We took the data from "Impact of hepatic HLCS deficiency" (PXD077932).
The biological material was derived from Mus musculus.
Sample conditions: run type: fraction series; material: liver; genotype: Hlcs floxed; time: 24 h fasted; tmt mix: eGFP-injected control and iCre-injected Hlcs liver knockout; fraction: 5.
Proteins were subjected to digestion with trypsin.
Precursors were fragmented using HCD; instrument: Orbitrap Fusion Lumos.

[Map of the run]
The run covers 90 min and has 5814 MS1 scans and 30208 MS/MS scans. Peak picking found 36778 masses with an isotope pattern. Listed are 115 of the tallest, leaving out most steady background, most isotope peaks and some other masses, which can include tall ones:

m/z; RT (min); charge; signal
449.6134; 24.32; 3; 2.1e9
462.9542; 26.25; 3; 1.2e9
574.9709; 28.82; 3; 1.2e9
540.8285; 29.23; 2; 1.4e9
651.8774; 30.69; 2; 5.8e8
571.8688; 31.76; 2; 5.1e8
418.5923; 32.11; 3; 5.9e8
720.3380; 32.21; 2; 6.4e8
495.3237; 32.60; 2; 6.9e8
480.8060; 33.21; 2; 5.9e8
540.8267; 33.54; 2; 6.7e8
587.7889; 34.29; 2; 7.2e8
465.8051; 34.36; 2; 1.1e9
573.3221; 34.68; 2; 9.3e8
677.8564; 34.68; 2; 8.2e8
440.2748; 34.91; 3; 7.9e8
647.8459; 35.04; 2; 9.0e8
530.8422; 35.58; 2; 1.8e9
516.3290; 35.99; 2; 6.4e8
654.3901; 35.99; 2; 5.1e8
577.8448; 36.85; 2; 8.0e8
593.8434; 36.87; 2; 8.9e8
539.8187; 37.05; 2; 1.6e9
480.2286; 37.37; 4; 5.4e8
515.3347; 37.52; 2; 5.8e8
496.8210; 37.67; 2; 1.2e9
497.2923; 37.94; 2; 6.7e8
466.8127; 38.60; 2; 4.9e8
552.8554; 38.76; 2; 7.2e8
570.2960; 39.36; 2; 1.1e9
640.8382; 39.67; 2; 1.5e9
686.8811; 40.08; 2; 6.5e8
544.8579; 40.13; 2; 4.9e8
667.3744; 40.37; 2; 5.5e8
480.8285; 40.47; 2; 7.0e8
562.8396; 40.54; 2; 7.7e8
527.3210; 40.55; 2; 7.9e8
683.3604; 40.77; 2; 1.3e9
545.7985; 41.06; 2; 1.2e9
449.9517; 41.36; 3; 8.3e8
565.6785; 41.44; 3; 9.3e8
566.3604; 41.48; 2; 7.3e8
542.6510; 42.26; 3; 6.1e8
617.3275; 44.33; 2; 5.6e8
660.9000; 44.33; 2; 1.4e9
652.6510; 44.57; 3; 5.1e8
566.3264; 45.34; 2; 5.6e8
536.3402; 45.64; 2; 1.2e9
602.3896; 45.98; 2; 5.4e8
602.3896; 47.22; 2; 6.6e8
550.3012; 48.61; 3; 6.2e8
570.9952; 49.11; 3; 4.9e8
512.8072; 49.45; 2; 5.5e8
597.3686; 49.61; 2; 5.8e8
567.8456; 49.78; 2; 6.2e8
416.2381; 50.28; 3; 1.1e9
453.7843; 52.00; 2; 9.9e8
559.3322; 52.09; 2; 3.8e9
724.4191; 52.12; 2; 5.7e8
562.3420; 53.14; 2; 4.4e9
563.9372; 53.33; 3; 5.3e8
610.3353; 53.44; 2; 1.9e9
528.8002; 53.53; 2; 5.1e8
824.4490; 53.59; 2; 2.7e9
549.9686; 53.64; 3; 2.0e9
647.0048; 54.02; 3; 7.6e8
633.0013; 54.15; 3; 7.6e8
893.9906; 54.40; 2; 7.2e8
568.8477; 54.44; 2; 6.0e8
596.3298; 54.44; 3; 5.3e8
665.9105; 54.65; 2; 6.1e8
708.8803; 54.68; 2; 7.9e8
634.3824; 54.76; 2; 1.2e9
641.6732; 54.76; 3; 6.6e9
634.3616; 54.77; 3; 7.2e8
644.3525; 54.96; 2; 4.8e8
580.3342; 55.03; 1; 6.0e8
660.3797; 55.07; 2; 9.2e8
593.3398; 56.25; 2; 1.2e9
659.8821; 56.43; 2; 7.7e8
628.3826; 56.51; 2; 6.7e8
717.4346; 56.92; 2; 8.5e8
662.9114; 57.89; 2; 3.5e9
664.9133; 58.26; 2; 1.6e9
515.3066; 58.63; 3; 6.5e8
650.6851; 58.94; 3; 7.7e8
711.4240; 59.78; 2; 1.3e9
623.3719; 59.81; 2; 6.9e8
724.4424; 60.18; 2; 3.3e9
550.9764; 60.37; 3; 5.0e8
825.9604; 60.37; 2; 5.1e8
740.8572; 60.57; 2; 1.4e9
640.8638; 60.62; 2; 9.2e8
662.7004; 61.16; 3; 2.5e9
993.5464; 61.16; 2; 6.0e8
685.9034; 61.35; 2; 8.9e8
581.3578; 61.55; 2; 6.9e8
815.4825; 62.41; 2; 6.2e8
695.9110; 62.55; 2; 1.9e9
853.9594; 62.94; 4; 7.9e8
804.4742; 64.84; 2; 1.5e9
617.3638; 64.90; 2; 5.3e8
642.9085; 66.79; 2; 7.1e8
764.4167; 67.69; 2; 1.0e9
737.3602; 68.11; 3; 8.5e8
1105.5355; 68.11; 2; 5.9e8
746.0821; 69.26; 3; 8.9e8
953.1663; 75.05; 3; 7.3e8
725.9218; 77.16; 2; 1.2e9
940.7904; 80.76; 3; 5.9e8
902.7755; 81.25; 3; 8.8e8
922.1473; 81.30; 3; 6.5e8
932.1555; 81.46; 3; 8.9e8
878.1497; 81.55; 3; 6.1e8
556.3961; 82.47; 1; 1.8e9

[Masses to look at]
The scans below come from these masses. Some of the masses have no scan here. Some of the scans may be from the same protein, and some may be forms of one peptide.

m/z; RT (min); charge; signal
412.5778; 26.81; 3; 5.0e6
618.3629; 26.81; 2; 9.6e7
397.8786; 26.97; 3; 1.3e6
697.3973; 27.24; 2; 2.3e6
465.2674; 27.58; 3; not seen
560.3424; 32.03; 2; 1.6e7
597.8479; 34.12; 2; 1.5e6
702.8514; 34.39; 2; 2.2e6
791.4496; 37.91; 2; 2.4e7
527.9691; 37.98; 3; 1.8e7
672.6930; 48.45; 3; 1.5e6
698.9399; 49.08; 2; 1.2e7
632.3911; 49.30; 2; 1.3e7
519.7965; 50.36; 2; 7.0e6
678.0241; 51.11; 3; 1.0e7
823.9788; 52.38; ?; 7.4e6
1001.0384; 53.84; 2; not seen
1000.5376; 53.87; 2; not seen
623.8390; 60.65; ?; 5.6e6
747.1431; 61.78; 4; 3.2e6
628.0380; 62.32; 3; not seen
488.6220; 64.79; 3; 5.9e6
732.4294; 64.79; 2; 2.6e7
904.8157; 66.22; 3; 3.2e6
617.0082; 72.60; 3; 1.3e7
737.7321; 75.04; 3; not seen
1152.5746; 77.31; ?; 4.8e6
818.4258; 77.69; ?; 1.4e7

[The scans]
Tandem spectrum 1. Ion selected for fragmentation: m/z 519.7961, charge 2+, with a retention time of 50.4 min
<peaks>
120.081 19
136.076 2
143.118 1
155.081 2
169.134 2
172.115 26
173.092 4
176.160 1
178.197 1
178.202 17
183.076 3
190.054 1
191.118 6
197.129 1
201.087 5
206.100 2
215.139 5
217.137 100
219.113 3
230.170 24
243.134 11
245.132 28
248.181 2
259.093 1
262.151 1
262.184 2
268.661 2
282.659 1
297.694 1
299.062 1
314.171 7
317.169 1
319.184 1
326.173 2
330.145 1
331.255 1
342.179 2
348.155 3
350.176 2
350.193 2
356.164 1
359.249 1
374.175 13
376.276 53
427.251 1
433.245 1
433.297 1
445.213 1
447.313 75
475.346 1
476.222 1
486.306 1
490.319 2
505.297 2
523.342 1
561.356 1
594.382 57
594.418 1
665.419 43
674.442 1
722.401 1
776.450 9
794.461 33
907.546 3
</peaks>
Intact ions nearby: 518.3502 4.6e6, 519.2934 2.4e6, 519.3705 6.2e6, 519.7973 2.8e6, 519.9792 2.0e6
Proposed peptides: {"MLEAFAK[TMT6plex]": "confident, 99%"}
Labelled peaks:
- a2, 217.137
- y2, 447.313
- y3, 594.382
- y1, 376.276
- y4, 665.419
- y5, 794.461
- b2, 245.132
- intact tag, 230.170
- F immonium, 120.081
- b3, 374.175
- int(LE), 243.134
- y5-H2O, 776.450
- int(LEA), 314.171
- int(AF-CO), 191.118
- int(LE-CO), 215.139
- int(EA), 201.087
- int(EA-CO), 173.092
- y6, 907.546
- int(EAF), 348.155
- int(AF), 219.113
- int(EA-H2O), 183.076
- int(EAF-H2O), 330.145
- b3-H2O, 356.164
- b4, 445.213
- y1-NH3, 359.249

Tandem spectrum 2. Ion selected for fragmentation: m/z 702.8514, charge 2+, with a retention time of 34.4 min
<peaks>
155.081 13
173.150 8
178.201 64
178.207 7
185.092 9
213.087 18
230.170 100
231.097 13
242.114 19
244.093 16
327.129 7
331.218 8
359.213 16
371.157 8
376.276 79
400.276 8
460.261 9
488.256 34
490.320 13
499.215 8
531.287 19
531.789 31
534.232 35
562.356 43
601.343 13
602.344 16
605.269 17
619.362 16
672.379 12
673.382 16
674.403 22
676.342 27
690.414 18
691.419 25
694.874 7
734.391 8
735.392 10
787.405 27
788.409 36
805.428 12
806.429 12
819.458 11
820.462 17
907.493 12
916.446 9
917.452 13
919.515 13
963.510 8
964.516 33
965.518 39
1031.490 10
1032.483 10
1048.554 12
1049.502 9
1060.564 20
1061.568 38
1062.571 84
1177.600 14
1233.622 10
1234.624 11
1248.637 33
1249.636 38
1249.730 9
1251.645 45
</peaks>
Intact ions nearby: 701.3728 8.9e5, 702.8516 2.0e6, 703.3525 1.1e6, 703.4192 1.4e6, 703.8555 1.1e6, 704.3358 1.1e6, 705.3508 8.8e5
Proposed peptides: {"GGETPGSEQWK[TMT6plex]": "confident, 99%"}
Labelled peaks:
- intact tag, 230.170
- y1, 376.276
- y2, 562.356
- y7, 1060.564
- y3, 690.414
- b3, 244.093
- y3-NH3, 673.382
- y4, 819.458
- y6, 963.510
- b6, 499.215
- b4-H2O, 327.129

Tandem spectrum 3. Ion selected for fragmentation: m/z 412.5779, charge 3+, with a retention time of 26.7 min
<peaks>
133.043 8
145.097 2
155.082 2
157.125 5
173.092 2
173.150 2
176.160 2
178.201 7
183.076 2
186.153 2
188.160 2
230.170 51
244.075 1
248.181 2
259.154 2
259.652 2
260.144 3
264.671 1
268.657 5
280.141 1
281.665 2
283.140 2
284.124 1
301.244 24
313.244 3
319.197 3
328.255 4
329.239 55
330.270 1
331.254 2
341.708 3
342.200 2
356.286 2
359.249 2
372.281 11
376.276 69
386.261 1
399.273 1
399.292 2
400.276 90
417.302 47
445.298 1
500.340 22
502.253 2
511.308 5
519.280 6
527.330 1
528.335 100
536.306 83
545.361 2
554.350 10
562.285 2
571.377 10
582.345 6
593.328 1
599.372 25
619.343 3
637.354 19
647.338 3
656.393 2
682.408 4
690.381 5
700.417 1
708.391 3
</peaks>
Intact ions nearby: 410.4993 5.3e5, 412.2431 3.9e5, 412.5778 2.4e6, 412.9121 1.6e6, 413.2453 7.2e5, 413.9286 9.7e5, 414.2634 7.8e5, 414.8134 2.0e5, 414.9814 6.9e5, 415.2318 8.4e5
Proposed peptides: {"[TMT6plex]-VAQATC[Carbamidomethyl]K[TMT6plex]": "confident, 99%"}
Labelled peaks:
- b3, 528.335
- b2, 400.276
- y2, 536.306
- y1, 376.276
- b1, 329.239
- intact tag, 230.170
- b4, 599.372
- a1, 301.244
- a3, 500.340
- y3, 637.354
- a2, 372.281
- a4, 571.377
- C(cam) immonium, 133.043
- y2-NH3, 519.280
- b4-NH3, 582.345
- y4-H2O, 690.381
- b3-NH3, 511.308
- y2(2+), 268.657
- b5-H2O, 682.408
- y4, 708.391
- y3-H2O, 619.343
- y2-NH3(2+), 260.144
- int(AT-CO), 145.097
- y1-NH3, 359.249
- int(AT), 173.092
- int(AT-H2O), 155.082
- b5, 700.417

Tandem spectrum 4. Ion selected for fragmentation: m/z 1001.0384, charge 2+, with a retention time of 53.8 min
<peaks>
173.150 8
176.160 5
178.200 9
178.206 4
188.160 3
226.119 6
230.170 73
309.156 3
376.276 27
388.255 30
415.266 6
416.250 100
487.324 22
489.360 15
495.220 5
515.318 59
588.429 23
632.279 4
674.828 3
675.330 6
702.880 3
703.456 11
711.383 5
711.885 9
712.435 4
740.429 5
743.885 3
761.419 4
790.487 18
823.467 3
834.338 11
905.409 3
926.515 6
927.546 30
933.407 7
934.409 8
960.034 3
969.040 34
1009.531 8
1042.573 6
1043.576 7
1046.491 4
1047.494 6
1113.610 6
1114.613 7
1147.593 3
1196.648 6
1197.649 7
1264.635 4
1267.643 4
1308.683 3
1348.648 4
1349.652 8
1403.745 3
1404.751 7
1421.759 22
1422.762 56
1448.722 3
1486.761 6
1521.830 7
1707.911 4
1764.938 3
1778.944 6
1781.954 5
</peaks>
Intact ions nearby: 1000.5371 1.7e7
Proposed peptides: {"[TMT6plex]-WVPQM[Oxidation]ADHSDVLK[TMT6plex] with an M+1 precursor": "confident, 99%"}
Labelled peaks:
- b1, 416.250
- intact tag, 230.170
- b2, 515.318
- y11-CH4SO isotope, 1422.762
- a1, 388.255
- y6, 927.546
- y1, 376.276
- y3, 588.429
- y11-CH4SO, 1421.759
- a2, 487.324
- y5, 790.487
- y2, 489.360
- y4, 703.456
- b7-CH4SO, 1009.531
- b10-CH4SO isotope, 1349.652
- y9-CH4SO isotope, 1197.649
- y8 isotope, 1114.613
- y7 isotope, 1043.576
- y9-CH4SO, 1196.648
- int(PQ), 226.119
- y7, 1042.573
- y8, 1113.610
- b4, 740.429
- b10-CH4SO, 1348.648
- a4, 712.435
- b5-CH4SO, 823.467

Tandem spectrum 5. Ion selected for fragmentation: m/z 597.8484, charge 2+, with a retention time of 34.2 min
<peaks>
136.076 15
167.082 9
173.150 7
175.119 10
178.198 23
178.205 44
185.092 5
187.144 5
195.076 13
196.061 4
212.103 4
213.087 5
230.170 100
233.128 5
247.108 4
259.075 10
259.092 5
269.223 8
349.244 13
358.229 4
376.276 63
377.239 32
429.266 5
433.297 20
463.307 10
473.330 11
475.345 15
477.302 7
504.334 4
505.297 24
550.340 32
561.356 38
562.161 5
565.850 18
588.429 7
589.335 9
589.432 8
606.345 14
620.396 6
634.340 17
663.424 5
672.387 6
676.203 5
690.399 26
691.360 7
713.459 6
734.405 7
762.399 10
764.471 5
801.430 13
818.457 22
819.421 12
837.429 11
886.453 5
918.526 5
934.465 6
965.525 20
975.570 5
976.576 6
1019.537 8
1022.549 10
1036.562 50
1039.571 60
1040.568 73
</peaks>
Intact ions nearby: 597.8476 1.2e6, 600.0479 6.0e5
Proposed peptides: {"[TMT6plex]-FQEGAGK[TMT6plex]": "confident, 99%"}
Labelled peaks:
- intact tag, 230.170
- y1, 376.276
- y4, 561.356
- b1, 377.239
- y5, 690.399
- b2, 505.297
- y6, 818.457
- y2, 433.297
- b3, 634.340
- a3, 606.345
- y6-NH3, 801.430
- a1, 349.244
- b6, 819.421
- b5, 762.399
- precursor-NH3(2+), 589.335
- b4, 691.360
- a2, 477.302
- a5, 734.405
- y5-H2O, 672.387
- y3, 504.334

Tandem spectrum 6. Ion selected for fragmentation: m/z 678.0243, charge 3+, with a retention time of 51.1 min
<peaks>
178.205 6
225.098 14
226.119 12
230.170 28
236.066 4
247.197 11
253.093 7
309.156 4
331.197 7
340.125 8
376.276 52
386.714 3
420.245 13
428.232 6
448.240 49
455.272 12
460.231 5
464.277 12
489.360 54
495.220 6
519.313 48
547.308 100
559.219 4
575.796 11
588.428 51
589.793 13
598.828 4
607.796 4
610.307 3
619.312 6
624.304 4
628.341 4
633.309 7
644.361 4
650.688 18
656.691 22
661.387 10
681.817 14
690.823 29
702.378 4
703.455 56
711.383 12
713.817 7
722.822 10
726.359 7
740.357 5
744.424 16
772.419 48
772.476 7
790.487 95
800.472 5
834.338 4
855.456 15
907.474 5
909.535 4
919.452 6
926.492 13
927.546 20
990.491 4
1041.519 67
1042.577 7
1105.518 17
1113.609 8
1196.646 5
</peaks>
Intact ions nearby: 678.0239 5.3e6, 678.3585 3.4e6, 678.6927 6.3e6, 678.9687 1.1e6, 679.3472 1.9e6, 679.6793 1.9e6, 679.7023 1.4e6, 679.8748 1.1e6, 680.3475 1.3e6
Proposed peptides: {"[TMT6plex]-W[Dioxidation]VPQM[Oxidation]ADHSDVLK[TMT6plex]": "fairly confident, 90%"}
Labelled peaks:
- b2, 547.308
- y5, 790.487
- b7-CH4SO, 1041.519
- y4, 703.455
- y2, 489.360
- y1, 376.276
- y3, 588.428
- b1, 448.240
- a2, 519.313
- b4, 772.419
- intact tag, 230.170
- precursor-CH4SO(3+), 656.691
- y6, 927.546
- b7, 1105.518
- a4, 744.424
- b5-CH4SO, 855.456
- int(HS), 225.098
- a1, 420.245
- b6-CH4SO, 926.492
- int(PQ), 226.119
- y6-H2O(2+), 455.272
- y6(2+), 464.277
- b10(2+), 722.822
- y8, 1113.609
- int(DHS), 340.125
- int(DH), 253.093
- y7, 1042.577
- y5-H2O, 772.476
- b10-H2O(2+), 713.817
- b5, 919.452
- y9-CH4SO, 1196.646
- b3, 644.361
- b6, 990.491
- int(PQM[Oxidation]AD), 559.219
- y6-H2O, 909.535

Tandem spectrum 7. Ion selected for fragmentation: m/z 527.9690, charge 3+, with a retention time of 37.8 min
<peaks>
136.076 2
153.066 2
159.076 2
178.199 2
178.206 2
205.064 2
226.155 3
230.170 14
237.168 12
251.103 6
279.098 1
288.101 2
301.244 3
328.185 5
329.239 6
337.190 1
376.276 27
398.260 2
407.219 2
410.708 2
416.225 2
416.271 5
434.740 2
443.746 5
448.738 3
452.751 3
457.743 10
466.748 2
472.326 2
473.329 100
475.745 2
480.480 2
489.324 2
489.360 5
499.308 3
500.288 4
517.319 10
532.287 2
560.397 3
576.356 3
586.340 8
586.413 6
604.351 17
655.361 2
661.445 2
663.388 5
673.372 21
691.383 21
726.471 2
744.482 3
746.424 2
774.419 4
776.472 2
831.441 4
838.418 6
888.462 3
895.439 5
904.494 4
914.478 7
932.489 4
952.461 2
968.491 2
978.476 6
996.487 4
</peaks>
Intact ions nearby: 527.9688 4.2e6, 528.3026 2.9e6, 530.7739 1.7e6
Proposed peptides: {"[TMT6plex]-VSTSSM[Oxidation]GTLPK[TMT6plex]": "confident, 99%"}
Labelled peaks:
- y2, 473.329
- y1, 376.276
- b5-H2O, 673.372
- b5, 691.383
- b4, 604.351
- intact tag, 230.170
- y2(2+), 237.168
- b3, 517.319
- b4-H2O, 586.340
- b8-H2O, 978.476
- y3, 586.413
- b6, 838.418
- b1, 329.239
- a5, 663.388
- b7, 895.439
- b2, 416.271
- b6-CH4SO, 774.419
- b8, 996.487
- b7-CH4SO, 831.441
- b8-CH4SO, 932.489
- y5, 744.482
- a4, 576.356
- b3-H2O, 499.308
- a1, 301.244
- int(M[Oxidation]G), 205.064
- a8, 968.491
- a3, 489.324
- int(GT), 159.076
- y5-H2O, 726.471
- b2-H2O, 398.260

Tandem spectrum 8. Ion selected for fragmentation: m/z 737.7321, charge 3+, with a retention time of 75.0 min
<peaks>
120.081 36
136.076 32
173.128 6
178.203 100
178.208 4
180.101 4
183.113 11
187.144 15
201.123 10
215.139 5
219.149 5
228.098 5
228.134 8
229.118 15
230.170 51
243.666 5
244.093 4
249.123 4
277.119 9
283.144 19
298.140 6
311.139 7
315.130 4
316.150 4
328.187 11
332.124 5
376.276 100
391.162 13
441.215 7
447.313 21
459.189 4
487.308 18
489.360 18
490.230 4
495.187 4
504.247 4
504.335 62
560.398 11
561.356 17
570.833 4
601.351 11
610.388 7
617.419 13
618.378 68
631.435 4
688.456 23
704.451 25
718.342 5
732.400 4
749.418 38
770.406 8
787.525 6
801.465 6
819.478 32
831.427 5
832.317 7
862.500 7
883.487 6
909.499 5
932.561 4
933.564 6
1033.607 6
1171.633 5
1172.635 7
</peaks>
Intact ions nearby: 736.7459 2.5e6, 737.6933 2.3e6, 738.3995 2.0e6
Proposed peptides: {"LDVFENISLM[Oxidation]TLDSLQK[TMT6plex]": "confident, 99%"}
Labelled peaks:
- y1, 376.276
- y2, 504.335
- intact tag, 230.170
- F immonium, 120.081
- y5, 819.478
- y4, 704.451
- y2-NH3, 487.308
- b2, 229.118
- y3, 617.419
- int(FEN), 391.162
- b3, 328.187
- a2, 201.123
- y5-H2O, 801.465
- y7, 1033.607
- int(LDS-H2O), 298.140
- b7, 831.427
- b6, 718.342
- int(LDS), 316.150
- int(FENI), 504.247
- y6, 932.561
- int(VFEN), 490.230

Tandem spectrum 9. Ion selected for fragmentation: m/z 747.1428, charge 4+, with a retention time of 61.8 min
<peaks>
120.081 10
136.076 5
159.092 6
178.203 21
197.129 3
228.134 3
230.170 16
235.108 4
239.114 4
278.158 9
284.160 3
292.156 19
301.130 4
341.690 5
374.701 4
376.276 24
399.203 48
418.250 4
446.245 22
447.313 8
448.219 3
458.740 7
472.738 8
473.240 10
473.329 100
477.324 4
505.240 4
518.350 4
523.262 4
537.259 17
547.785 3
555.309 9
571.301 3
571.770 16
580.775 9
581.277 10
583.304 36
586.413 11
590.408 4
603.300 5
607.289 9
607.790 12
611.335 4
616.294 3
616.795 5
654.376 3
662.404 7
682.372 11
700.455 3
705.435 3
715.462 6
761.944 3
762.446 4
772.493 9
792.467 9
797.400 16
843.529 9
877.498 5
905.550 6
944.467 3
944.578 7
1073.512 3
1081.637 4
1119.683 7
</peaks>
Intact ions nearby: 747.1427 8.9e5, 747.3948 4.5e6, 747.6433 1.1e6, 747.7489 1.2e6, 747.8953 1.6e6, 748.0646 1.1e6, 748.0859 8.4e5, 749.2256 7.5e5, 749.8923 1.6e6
Proposed peptides: {"[TMT6plex]-SEHVDFESAVQSPVYHTAWIPK[TMT6plex]": "confident, 99%"}
Labelled peaks:
- y2, 473.329
- b5(2+), 399.203
- b3, 583.304
- y1, 376.276
- b2, 446.245
- b3(2+), 292.156
- b7(2+), 537.259
- intact tag, 230.170
- b8-H2O(2+), 571.770
- b5, 797.400
- b9-H2O(2+) isotope, 607.790
- b4, 682.372
- y3, 586.413
- b8(2+) isotope, 581.277
- F immonium, 120.081
- b9-H2O(2+), 607.289
- y4, 772.493
- y5, 843.529
- b8(2+), 580.775
- a3, 555.309
- b6(2+), 472.738
- y6, 944.578
- W immonium, 159.092
- Y immonium, 136.076
- b4(2+), 341.690
- b9(2+) isotope, 616.795
- int(YH), 301.130
- a2, 418.250
- int(HT), 239.114
- y7, 1081.637
- b9(2+), 616.294
- b6, 944.467
- b7, 1073.512
- int(SPV), 284.160
- int(PV), 197.129
- int(VQ), 228.134
- a4, 654.376

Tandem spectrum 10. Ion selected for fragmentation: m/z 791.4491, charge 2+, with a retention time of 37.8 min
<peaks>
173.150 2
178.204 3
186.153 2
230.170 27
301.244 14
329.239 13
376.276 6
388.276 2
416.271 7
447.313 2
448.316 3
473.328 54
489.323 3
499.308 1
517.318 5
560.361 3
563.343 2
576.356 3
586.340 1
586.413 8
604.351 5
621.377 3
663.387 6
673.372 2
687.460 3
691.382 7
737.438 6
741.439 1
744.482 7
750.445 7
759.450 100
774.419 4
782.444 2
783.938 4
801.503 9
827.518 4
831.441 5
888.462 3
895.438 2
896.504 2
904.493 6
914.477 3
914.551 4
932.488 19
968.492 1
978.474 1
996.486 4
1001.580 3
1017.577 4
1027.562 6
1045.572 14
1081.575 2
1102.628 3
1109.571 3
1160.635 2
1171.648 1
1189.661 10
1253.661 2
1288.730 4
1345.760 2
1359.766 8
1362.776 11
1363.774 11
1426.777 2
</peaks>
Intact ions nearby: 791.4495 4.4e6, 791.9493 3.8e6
Same neutral mass as scan 7, in a different charge state and at about the same time. The peaks in common include scan 7's b4, b5, b7, b8, y1, y2, y3 and y5.
Proposed peptides: {"[TMT6plex]-VSTSSM[Oxidation]GTLPK[TMT6plex]": "confident, 99%"}
Labelled peaks:
- precursor-CH4SO(2+), 759.450
- y2, 473.328
- intact tag, 230.170
- b8-CH4SO, 932.488
- b9-CH4SO, 1045.572
- a1, 301.244
- b1, 329.239
- y10-CH4SO, 1189.661
- y3, 586.413
- b5, 691.382
- y5, 744.482
- b2, 416.271
- a5, 663.387
- y1, 376.276
- b3, 517.318
- b4, 604.351
- b7-CH4SO, 831.441
- b8, 996.486
- y6-CH4SO, 827.518
- y7-CH4SO, 914.551
- b6-CH4SO, 774.419
- y8-CH4SO, 1001.580
- b9, 1109.571
- y9-CH4SO, 1102.628
- a3, 489.323
- y4, 687.460
- a4, 576.356
- b5-H2O, 673.372
- a9, 1081.575
- a2, 388.276
- y10, 1253.661
- b7, 895.438
- precursor-H2O(2+), 782.444
- b4-H2O, 586.340
- b3-H2O, 499.308
- a8, 968.492
- b8-H2O, 978.474

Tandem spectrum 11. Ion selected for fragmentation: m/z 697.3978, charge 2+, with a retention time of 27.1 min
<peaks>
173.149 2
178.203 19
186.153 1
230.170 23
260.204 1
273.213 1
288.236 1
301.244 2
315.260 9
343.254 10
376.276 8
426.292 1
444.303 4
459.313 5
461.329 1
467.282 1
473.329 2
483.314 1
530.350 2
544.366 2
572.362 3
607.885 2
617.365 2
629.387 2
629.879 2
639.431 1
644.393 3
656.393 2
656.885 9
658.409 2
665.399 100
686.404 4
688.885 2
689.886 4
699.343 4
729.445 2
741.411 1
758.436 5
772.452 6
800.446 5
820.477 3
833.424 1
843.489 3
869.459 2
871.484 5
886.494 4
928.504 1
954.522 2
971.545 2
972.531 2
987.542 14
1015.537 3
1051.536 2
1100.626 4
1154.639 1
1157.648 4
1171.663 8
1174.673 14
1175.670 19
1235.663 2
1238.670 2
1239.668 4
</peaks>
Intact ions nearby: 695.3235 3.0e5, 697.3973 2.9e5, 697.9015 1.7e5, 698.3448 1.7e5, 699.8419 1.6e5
Proposed peptides: {"[TMT6plex]-ITQNNAM[Oxidation]K[TMT6plex]": "confident, 99%"}
Labelled peaks:
- precursor-CH4SO(2+), 665.399
- intact tag, 230.170
- y7-CH4SO, 987.542
- b1, 343.254
- a1, 315.260
- y1, 376.276
- a5, 772.452
- b5, 800.446
- b6, 871.484
- y5-CH4SO, 758.436
- y2-CH4SO, 459.313
- b4, 686.404
- b2, 444.303
- y6-CH4SO, 886.494
- y4-CH4SO, 644.393
- b3, 572.362
- a6, 843.489
- y7, 1051.536
- y3-CH4SO, 530.350
- b7-CH4SO, 954.522
- a4, 658.409
- a3, 544.366
- precursor-NH3(2+), 688.885
- b2-H2O, 426.292

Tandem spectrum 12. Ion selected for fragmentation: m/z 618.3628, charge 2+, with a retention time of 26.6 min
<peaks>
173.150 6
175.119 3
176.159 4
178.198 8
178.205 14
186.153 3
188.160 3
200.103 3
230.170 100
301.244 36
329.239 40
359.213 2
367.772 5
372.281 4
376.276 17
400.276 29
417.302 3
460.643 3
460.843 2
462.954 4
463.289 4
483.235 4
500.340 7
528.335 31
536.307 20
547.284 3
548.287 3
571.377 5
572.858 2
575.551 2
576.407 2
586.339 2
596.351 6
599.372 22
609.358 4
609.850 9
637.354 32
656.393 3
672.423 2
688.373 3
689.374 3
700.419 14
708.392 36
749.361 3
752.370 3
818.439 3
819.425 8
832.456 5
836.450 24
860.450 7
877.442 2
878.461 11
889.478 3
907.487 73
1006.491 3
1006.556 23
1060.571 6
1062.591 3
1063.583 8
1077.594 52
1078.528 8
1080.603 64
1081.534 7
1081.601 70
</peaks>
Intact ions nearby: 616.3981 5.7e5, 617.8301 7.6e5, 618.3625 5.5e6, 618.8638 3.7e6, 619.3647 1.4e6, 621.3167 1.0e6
Same neutral mass as scan 3, at another charge and at about the same time. The peaks in common include scan 3's b2, b3, b4, b5, y1, y2, y3 and y4.
Proposed peptides: {"[TMT6plex]-VAQATC[Carbamidomethyl]K[TMT6plex]": "confident, 99%"}
Labelled peaks:
- intact tag, 230.170
- y6, 907.487
- b1, 329.239
- a1, 301.244
- y4, 708.392
- y3, 637.354
- b3, 528.335
- b2, 400.276
- y5, 836.450
- b4, 599.372
- y2, 536.307
- y1, 376.276
- b5, 700.419
- precursor-NH3(2+), 609.850
- y5-NH3, 819.425
- a3, 500.340
- b6, 860.450
- a4, 571.377
- a6, 832.456
- precursor-H2O(2+), 609.358
- a2, 372.281
- y6-H2O, 889.478
- y5-H2O, 818.439
- int(AQ), 200.103
- a5, 672.423

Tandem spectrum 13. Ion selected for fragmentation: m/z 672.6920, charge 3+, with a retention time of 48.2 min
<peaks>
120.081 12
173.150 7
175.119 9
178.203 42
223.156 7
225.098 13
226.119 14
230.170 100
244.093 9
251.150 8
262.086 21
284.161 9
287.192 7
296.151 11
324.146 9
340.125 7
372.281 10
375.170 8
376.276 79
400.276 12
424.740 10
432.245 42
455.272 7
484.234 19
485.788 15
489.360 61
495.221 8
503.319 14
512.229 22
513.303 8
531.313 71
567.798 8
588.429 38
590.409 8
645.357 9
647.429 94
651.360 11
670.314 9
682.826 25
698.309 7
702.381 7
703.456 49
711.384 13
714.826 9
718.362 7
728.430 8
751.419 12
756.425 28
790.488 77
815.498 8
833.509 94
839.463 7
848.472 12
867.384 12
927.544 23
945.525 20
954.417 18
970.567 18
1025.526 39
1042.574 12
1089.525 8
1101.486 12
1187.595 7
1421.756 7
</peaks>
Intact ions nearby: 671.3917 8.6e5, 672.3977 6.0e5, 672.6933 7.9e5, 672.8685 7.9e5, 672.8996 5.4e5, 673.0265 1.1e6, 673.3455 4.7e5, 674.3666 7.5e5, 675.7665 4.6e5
Against scan 6, the neutral mass is about 16.00 Da lighter. Recurring here: scan 6's y1, y2, y3, y4, y5, y6 and y7. Moved by the same mass, divided by the ion's charge: that scan's b1 to 432.245, b2 to 531.313, b4 to 756.425, b7 to 1089.525, b10(2+) to 714.826.
Proposed peptides: {"[TMT6plex]-W[Oxidation]VPQM[Oxidation]ADHSDVLK[TMT6plex]": "fairly confident, 90%"}
Labelled peaks:
- intact tag, 230.170
- y1, 376.276
- y5, 790.488
- b2, 531.313
- y2, 489.360
- y4, 703.456
- b1, 432.245
- b7-CH4SO, 1025.526
- y3, 588.429
- b4, 756.425
- y6, 927.544
- a2, 503.319
- int(PQ), 226.119
- int(HS), 225.098
- y7, 1042.574
- precursor-CH4SO(3+), 651.360
- b10(2+), 714.826
- a4, 728.430
- b7, 1089.525
- b2-H2O, 513.303
- b5-CH4SO, 839.463
- y11-CH4SO, 1421.756
- y6-H2O(2+), 455.272
- int(DHS), 340.125

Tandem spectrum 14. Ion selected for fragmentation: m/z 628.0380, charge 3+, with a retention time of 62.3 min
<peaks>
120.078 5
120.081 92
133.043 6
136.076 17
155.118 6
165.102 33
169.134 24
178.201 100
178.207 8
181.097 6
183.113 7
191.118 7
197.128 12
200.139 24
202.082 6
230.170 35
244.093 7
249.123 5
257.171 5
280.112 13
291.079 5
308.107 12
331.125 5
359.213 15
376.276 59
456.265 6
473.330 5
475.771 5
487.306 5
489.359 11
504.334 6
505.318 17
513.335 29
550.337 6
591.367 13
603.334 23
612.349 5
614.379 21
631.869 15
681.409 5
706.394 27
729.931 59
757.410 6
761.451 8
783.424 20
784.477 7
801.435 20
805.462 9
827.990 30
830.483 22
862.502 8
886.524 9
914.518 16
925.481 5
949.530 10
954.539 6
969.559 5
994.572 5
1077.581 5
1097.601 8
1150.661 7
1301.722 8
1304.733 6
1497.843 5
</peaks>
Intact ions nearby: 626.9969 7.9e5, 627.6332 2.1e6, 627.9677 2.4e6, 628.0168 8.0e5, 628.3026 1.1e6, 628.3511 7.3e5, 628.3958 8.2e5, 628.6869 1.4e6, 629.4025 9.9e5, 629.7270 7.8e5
Proposed peptides: {"NLPVPVYLRPLDEK[TMT6plex]": "confident, 99%"}
Labelled peaks:
- y1, 376.276
- y10(2+), 729.931
- intact tag, 230.170
- y12(2+), 827.990
- a2, 200.139
- y5, 830.483
- y2, 505.318
- Y immonium, 136.076
- y8(2+), 631.869
- y7(2+), 550.337
- y2-H2O, 487.306
- y6-NH3, 969.559
- y9(2+), 681.409

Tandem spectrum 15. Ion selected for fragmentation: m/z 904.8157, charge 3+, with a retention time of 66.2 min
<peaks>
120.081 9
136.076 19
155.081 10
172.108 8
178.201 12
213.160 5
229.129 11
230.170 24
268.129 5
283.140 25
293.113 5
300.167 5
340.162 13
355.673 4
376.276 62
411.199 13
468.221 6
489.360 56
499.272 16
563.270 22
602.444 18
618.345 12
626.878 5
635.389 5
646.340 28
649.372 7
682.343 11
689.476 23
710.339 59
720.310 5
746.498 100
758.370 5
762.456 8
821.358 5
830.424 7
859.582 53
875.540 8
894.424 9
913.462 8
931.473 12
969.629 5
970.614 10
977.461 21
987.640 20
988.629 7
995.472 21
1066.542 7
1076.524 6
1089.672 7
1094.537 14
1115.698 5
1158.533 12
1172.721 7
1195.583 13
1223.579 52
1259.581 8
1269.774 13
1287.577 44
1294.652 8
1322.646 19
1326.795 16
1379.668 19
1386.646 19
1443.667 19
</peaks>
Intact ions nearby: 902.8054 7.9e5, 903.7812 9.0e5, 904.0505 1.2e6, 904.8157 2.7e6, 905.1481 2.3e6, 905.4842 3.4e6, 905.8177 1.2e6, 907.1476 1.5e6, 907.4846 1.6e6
Proposed peptides: {"[TMT6plex]-GM[Oxidation]EFPSTYEVGPGQQLGSILK[TMT6plex]": "confident, 99%"}
Labelled peaks:
- y5, 746.498
- y1, 376.276
- b4, 710.339
- y2, 489.360
- y6, 859.582
- b9-CH4SO, 1223.579
- b9, 1287.577
- b4-CH4SO, 646.340
- int(PGQ), 283.140
- intact tag, 230.170
- y4, 689.476
- b3, 563.270
- b7-H2O, 977.461
- b7, 995.472
- y7, 987.640
- b11-CH4SO, 1379.668
- b10-CH4SO, 1322.646
- Y immonium, 136.076
- b10, 1386.646
- b11, 1443.667
- y3, 602.444
- b3-CH4SO, 499.272
- y11, 1326.795
- b8-CH4SO, 1094.537
- y10, 1269.774
- int(GPGQ), 340.162
- int(PGQQ), 411.199
- b8, 1158.533
- b7-CH4SO, 931.473
- a4, 682.343
- y7-NH3, 970.614
- int(GP), 155.081
- b6, 894.424
- F immonium, 120.081
- a9, 1259.581
- b6-CH4SO, 830.424
- y9, 1172.721
- y10-NH3(2+), 626.878
- int(YE), 293.113
- y8, 1115.698
- y7-H2O, 969.629
- y10(2+), 635.389

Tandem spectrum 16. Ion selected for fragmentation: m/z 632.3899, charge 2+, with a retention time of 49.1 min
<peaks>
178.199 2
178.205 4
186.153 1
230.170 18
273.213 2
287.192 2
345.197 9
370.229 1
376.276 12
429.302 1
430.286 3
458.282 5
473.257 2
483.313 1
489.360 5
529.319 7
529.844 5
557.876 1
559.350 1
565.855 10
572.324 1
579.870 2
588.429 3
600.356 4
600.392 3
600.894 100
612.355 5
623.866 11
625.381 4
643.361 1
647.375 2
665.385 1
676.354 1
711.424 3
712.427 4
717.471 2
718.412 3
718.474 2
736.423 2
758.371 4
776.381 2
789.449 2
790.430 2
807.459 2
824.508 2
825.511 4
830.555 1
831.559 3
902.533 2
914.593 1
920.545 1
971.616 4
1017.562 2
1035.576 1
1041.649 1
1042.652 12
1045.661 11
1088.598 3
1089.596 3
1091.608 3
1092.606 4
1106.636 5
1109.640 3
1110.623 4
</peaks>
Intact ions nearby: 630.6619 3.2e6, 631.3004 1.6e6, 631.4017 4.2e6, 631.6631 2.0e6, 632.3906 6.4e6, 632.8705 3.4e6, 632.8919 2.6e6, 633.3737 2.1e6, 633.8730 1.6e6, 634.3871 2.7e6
Proposed peptides: {"[TMT6plex]-GM[Oxidation]LEVIK[TMT6plex]": "fairly confident, 90%"}
Labelled peaks:
- intact tag, 230.170
- y1, 376.276
- b4-CH4SO, 612.355
- y2, 489.360
- b5-CH4SO, 711.424
- precursor-CH4SO(2+), 600.392
- y3, 588.429
- b6-CH4SO, 824.508
- y4, 717.471
- b1, 287.192
- y5, 830.555
- b2-CH4SO, 370.229
- b4, 676.354
- b3-CH4SO, 483.313

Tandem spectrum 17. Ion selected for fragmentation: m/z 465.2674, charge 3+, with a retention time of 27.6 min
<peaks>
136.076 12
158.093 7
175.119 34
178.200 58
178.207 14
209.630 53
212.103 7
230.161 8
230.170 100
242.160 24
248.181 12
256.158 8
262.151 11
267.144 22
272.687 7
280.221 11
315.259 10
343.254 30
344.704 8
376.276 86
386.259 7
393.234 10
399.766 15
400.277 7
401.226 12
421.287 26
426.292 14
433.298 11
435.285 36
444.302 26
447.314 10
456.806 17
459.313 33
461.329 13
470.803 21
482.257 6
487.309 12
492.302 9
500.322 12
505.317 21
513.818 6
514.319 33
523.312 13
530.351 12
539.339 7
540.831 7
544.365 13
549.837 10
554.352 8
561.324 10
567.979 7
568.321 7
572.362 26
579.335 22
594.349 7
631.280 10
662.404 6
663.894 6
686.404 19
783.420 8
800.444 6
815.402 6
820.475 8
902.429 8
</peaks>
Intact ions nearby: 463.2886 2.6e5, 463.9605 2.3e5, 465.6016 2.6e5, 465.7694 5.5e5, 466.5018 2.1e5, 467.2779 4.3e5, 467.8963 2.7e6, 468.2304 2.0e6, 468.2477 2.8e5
Same neutral mass as scan 11, at another charge. The peaks in common include scan 11's b1, b2, b3, b4, b5 and y1.
Proposed peptides: {"[TMT6plex]-ITQNNAM[Oxidation]K[TMT6plex]": "confident, 99%"}
Labelled peaks:
- intact tag, 230.170
- y1, 376.276
- y2-CH4SO, 459.313
- b1, 343.254
- b2, 444.302
- b3, 572.362
- b4, 686.404
- b2-H2O, 426.292
- y2, 523.312
- a3, 544.365
- y3-CH4SO, 530.351
- a1, 315.259
- b3-H2O, 554.352
- b5-NH3, 783.420
- y3, 594.349
- b5, 800.444

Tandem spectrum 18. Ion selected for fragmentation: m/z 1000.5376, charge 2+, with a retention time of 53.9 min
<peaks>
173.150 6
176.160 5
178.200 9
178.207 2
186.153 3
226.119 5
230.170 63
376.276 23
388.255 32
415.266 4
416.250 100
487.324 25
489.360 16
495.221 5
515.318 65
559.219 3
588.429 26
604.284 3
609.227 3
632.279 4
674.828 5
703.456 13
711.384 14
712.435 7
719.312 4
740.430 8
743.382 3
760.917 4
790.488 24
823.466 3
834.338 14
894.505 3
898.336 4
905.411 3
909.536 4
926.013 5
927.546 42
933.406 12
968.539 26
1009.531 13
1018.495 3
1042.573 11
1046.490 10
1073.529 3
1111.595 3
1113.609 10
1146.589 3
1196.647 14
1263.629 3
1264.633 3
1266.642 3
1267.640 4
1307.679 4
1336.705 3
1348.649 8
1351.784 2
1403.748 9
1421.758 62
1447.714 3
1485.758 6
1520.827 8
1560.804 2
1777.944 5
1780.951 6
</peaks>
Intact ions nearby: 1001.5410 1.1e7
Relative to scan 13, this peptide measures about 15.99 Da lighter. Shared peaks include that scan's y1, y2, y3, y4, y5, y6 and y7. Shifted by that mass: that scan's b1 to 416.250, b2 to 515.318, b4 to 740.430, b7 to 1073.529.
Proposed peptides: {"[TMT6plex]-WVPQM[Oxidation]ADHSDVLK[TMT6plex]": "confident, 99%"}
Labelled peaks:
- b1, 416.250
- b2, 515.318
- intact tag, 230.170
- y11-CH4SO, 1421.758
- y6, 927.546
- a1, 388.255
- y3, 588.429
- precursor-CH4SO(2+), 968.539
- a2, 487.324
- y5, 790.488
- y1, 376.276
- y2, 489.360
- y11-CH4SO(2+), 711.384
- y9-CH4SO, 1196.647
- b7-CH4SO, 1009.531
- y4, 703.456
- y7, 1042.573
- y8, 1113.609
- b4, 740.430
- b10-CH4SO, 1348.649
- y12-CH4SO, 1520.827
- a4, 712.435
- y11, 1485.758
- int(PQ), 226.119
- y6-H2O, 909.536
- y11(2+), 743.382
- b8-CH4SO, 1146.589
- b5-CH4SO, 823.466
- b11-CH4SO, 1447.714
- b7, 1073.529
- int(PQM[Oxidation]AD), 559.219
- b6-CH4SO, 894.505
- b12-CH4SO, 1560.804

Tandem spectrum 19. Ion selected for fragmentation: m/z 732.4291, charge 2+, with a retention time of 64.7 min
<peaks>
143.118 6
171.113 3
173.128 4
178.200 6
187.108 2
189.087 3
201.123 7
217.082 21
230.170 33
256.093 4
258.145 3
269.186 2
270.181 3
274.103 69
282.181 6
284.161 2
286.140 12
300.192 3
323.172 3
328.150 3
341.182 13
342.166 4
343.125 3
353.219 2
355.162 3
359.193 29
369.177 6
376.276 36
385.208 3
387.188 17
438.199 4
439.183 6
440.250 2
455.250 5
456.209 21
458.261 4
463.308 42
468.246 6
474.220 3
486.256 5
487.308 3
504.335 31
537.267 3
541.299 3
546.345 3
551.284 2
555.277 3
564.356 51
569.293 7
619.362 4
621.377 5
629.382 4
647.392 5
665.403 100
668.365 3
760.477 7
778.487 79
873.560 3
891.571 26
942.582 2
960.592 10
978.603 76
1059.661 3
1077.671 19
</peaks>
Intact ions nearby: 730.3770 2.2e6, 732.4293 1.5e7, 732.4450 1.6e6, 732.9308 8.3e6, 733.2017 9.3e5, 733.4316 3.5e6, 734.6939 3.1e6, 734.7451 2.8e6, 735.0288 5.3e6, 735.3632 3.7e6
Proposed peptides: {"TDGLVSLLTTSK[TMT6plex]": "confident, 99%"}
Labelled peaks:
- y4, 665.403
- y5, 778.487
- y7, 978.603
- b3, 274.103
- y3, 564.356
- y2, 463.308
- y1, 376.276
- intact tag, 230.170
- a4, 359.193
- y6, 891.571
- b2, 217.082
- y8, 1077.671
- b4, 387.188
- int(DGL), 286.140
- y7-H2O, 960.592
- int(SL), 201.123
- y5-H2O, 760.477
- b4-H2O, 369.177
- int(GL-CO), 143.118
- int(LVS-H2O), 282.181
- b5-H2O, 468.246
- y4-H2O, 647.392
- b5, 486.256
- b3-H2O, 256.093
- int(SL-CO), 173.128
- a5, 458.261
- int(DGLV), 385.208
- a2, 189.087
- y6-H2O, 873.560
- y8-H2O, 1059.661
- int(GLV), 270.181
- b6-H2O, 555.277
- b7-H2O, 668.365
- int(GL), 171.113
- y3-H2O, 546.345
- int(LVS), 300.192
- int(VS), 187.108

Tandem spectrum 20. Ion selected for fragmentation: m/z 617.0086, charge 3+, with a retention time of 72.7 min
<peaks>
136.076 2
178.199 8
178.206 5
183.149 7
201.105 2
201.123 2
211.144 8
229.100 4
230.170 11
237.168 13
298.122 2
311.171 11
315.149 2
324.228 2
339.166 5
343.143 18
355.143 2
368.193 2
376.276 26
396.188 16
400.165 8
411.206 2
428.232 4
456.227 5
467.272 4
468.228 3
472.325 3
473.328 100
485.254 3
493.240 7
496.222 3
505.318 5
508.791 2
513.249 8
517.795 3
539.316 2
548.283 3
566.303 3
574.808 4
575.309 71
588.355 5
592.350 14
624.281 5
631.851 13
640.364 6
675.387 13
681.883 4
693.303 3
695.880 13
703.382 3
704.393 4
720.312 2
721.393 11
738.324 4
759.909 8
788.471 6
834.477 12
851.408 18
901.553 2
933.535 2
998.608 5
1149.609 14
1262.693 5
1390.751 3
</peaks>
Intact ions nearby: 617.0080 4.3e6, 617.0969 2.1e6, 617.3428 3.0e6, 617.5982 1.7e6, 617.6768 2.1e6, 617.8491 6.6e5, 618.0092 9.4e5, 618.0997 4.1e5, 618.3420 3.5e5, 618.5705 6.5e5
Proposed peptides: no confident match

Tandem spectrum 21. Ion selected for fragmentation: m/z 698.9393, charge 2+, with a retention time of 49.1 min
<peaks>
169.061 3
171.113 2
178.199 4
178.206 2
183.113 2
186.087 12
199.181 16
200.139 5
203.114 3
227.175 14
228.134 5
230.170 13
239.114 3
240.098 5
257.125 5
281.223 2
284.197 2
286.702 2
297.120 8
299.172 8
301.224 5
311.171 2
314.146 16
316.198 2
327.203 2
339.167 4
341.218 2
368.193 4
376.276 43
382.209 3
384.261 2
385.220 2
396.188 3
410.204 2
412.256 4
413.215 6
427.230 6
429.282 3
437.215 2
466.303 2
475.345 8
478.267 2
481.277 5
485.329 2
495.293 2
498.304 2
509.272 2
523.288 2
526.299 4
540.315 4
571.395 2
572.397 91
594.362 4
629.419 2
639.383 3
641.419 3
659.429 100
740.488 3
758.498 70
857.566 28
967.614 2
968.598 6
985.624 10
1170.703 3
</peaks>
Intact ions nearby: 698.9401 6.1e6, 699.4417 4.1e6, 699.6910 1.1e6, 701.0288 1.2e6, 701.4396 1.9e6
Proposed peptides: {"LLGQQVVSPVK[TMT6plex]": "confident, 99%"}
Labelled peaks:
- y4, 659.429
- y3, 572.397
- y5, 758.498
- y1, 376.276
- y6, 857.566
- a2, 199.181
- int(GQQ), 314.146
- b2, 227.175
- intact tag, 230.170
- int(GQ), 186.087
- y7, 985.624
- y2, 475.345
- int(LGQ), 299.172
- int(GQQV), 413.215
- int(LGQQ), 427.230
- y7-NH3, 968.598
- int(QQ), 257.125
- int(QV), 228.134
- int(QV-CO), 200.139
- b4, 412.256
- b5, 540.315
- y6(2+), 429.282
- y4-H2O, 641.419
- y5-H2O, 740.488
- y9, 1170.703
- b6, 639.383
- y7-H2O, 967.614
- b3, 284.197
- b5-NH3, 523.288
- int(QVV), 327.203
- a4, 384.261
- int(LG), 171.113

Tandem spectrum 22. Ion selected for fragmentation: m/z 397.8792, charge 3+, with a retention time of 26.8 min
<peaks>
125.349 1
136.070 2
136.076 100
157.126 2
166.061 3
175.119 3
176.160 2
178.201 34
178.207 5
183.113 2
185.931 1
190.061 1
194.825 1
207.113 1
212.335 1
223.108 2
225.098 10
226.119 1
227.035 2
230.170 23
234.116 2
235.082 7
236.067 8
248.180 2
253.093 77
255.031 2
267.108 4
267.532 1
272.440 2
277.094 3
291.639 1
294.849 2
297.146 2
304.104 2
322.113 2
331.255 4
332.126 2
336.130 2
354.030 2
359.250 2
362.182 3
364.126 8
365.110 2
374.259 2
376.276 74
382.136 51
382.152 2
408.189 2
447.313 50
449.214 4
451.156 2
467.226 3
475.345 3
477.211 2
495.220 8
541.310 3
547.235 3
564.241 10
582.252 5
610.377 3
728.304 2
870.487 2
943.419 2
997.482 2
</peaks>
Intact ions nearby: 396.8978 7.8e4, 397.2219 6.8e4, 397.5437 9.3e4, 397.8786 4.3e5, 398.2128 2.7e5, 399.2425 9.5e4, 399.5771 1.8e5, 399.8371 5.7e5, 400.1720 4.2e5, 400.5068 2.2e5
Proposed peptides: {"DHEISYAK[TMT6plex]": "confident, 99%"}
Labelled peaks:
- Y immonium, 136.076
- b2, 253.093
- y1, 376.276
- b3, 382.136
- y2, 447.313
- intact tag, 230.170
- b5-H2O, 564.241
- a2, 225.098
- b3-H2O, 364.126
- b4, 495.220
- b2-H2O, 235.082
- b5, 582.252
- int(HE), 267.108
- y3, 610.377
- a4, 467.226
- b4-H2O, 477.211
- y1-NH3, 359.250

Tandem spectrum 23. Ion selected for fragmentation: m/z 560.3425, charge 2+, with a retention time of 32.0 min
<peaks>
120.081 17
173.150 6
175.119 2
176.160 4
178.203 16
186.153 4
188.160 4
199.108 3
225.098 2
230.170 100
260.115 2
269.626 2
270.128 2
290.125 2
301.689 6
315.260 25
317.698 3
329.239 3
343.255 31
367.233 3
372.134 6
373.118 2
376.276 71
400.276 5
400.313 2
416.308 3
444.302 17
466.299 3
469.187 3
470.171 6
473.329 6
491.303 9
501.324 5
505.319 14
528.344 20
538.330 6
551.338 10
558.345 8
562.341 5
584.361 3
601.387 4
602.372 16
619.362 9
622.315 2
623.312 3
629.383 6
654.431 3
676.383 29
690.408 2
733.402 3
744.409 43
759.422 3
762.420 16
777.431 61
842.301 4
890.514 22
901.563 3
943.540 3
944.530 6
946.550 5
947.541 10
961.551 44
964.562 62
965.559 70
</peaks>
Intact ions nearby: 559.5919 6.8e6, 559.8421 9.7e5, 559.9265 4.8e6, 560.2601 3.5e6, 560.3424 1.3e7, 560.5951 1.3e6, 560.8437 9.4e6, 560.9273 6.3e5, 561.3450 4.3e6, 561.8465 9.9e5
Proposed peptides: {"[TMT6plex]-LTGGADK[TMT6plex]": "confident, 99%"}
Labelled peaks:
- intact tag, 230.170
- y1, 376.276
- y6, 777.431
- b6, 744.409
- b1, 343.255
- y5, 676.383
- a1, 315.260
- b2, 444.302
- precursor-H2O(2+), 551.338
- y4, 619.362
- y2, 491.303
- b4, 558.345
- b5, 629.383
- a3, 473.329
- b3, 501.324
- y3, 562.341
- a5, 601.387
- y6-H2O, 759.422
- a2, 416.308

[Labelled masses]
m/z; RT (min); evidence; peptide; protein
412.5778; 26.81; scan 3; [TMT6plex]-VAQATC[Carbamidomethyl]K[TMT6plex]; Hmgcl
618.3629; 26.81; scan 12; [TMT6plex]-VAQATC[Carbamidomethyl]K[TMT6plex]; Hmgcl
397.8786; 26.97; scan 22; DHEISYAK[TMT6plex]; Ubr4
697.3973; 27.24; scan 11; [TMT6plex]-ITQNNAM[Oxidation]K[TMT6plex]; Snrpa
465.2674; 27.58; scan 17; [TMT6plex]-ITQNNAM[Oxidation]K[TMT6plex]; Snrpa
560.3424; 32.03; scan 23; [TMT6plex]-LTGGADK[TMT6plex]; Nploc4 (or a close relative)
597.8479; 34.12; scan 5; [TMT6plex]-FQEGAGK[TMT6plex]; Crot
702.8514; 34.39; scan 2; GGETPGSEQWK[TMT6plex]; Spag9
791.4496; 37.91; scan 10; [TMT6plex]-VSTSSM[Oxidation]GTLPK[TMT6plex]; Hmgcl
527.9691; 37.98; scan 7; [TMT6plex]-VSTSSM[Oxidation]GTLPK[TMT6plex]; Hmgcl
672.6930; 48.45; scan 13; [TMT6plex]-W[Oxidation]VPQM[Oxidation]ADHSDVLK[TMT6plex]; Hmgcl
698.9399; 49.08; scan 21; LLGQQVVSPVK[TMT6plex]; Mcat
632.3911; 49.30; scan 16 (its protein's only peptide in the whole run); [TMT6plex]-GM[Oxidation]LEVIK[TMT6plex]; Nanp (rests on one peptide)
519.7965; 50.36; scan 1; MLEAFAK[TMT6plex]; Crot
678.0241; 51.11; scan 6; [TMT6plex]-W[Dioxidation]VPQM[Oxidation]ADHSDVLK[TMT6plex]; Hmgcl
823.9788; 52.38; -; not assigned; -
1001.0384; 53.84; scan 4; [TMT6plex]-WVPQM[Oxidation]ADHSDVLK[TMT6plex] with an M+1 precursor; Hmgcl
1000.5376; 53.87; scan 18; [TMT6plex]-WVPQM[Oxidation]ADHSDVLK[TMT6plex]; Hmgcl
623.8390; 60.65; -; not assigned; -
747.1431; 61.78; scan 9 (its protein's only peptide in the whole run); [TMT6plex]-SEHVDFESAVQSPVYHTAWIPK[TMT6plex]; Cyp39a1 (rests on one peptide)
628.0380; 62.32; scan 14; NLPVPVYLRPLDEK[TMT6plex]; Spag9
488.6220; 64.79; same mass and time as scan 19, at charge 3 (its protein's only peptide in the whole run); TDGLVSLLTTSK[TMT6plex]; Galk1 (rests on one peptide)
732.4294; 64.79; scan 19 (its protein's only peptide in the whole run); TDGLVSLLTTSK[TMT6plex]; Galk1 (rests on one peptide)
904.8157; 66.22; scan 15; [TMT6plex]-GM[Oxidation]EFPSTYEVGPGQQLGSILK[TMT6plex]; Mcat
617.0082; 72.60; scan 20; not assigned; -
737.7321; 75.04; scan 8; LDVFENISLM[Oxidation]TLDSLQK[TMT6plex]; Cyp4f15
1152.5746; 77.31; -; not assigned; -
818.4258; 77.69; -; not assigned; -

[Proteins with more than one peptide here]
- Scans 1 and 5: 2 peptides of Peroxisomal carnitine O-octanoyltransferase (Crot, Q9DC50). These scans cover residues 58-64 and 483-489 of its 612 residues.
- Scans 2 and 14: 2 peptides of C-Jun-amino-terminal kinase-interacting protein 4 (Spag9, Q58A65). These scans cover residues 223-233 and 668-681 of its 1321 residues.
- Scans 3, 4, 6, 7, 10, 12, 13 and 18: 3 peptides of Hydroxymethylglutaryl-CoA lyase, mitochondrial (Hmgcl, P38060). These scans cover residues 21-31, 81-93 and 318-324 of its 325 residues.
- Scans 15 and 21: 2 peptides of Malonyl-CoA-acyl carrier protein transacylase, mitochondrial (Mcat, Q8R3F5). These scans cover residues 313-323 and 337-357 of its 381 residues.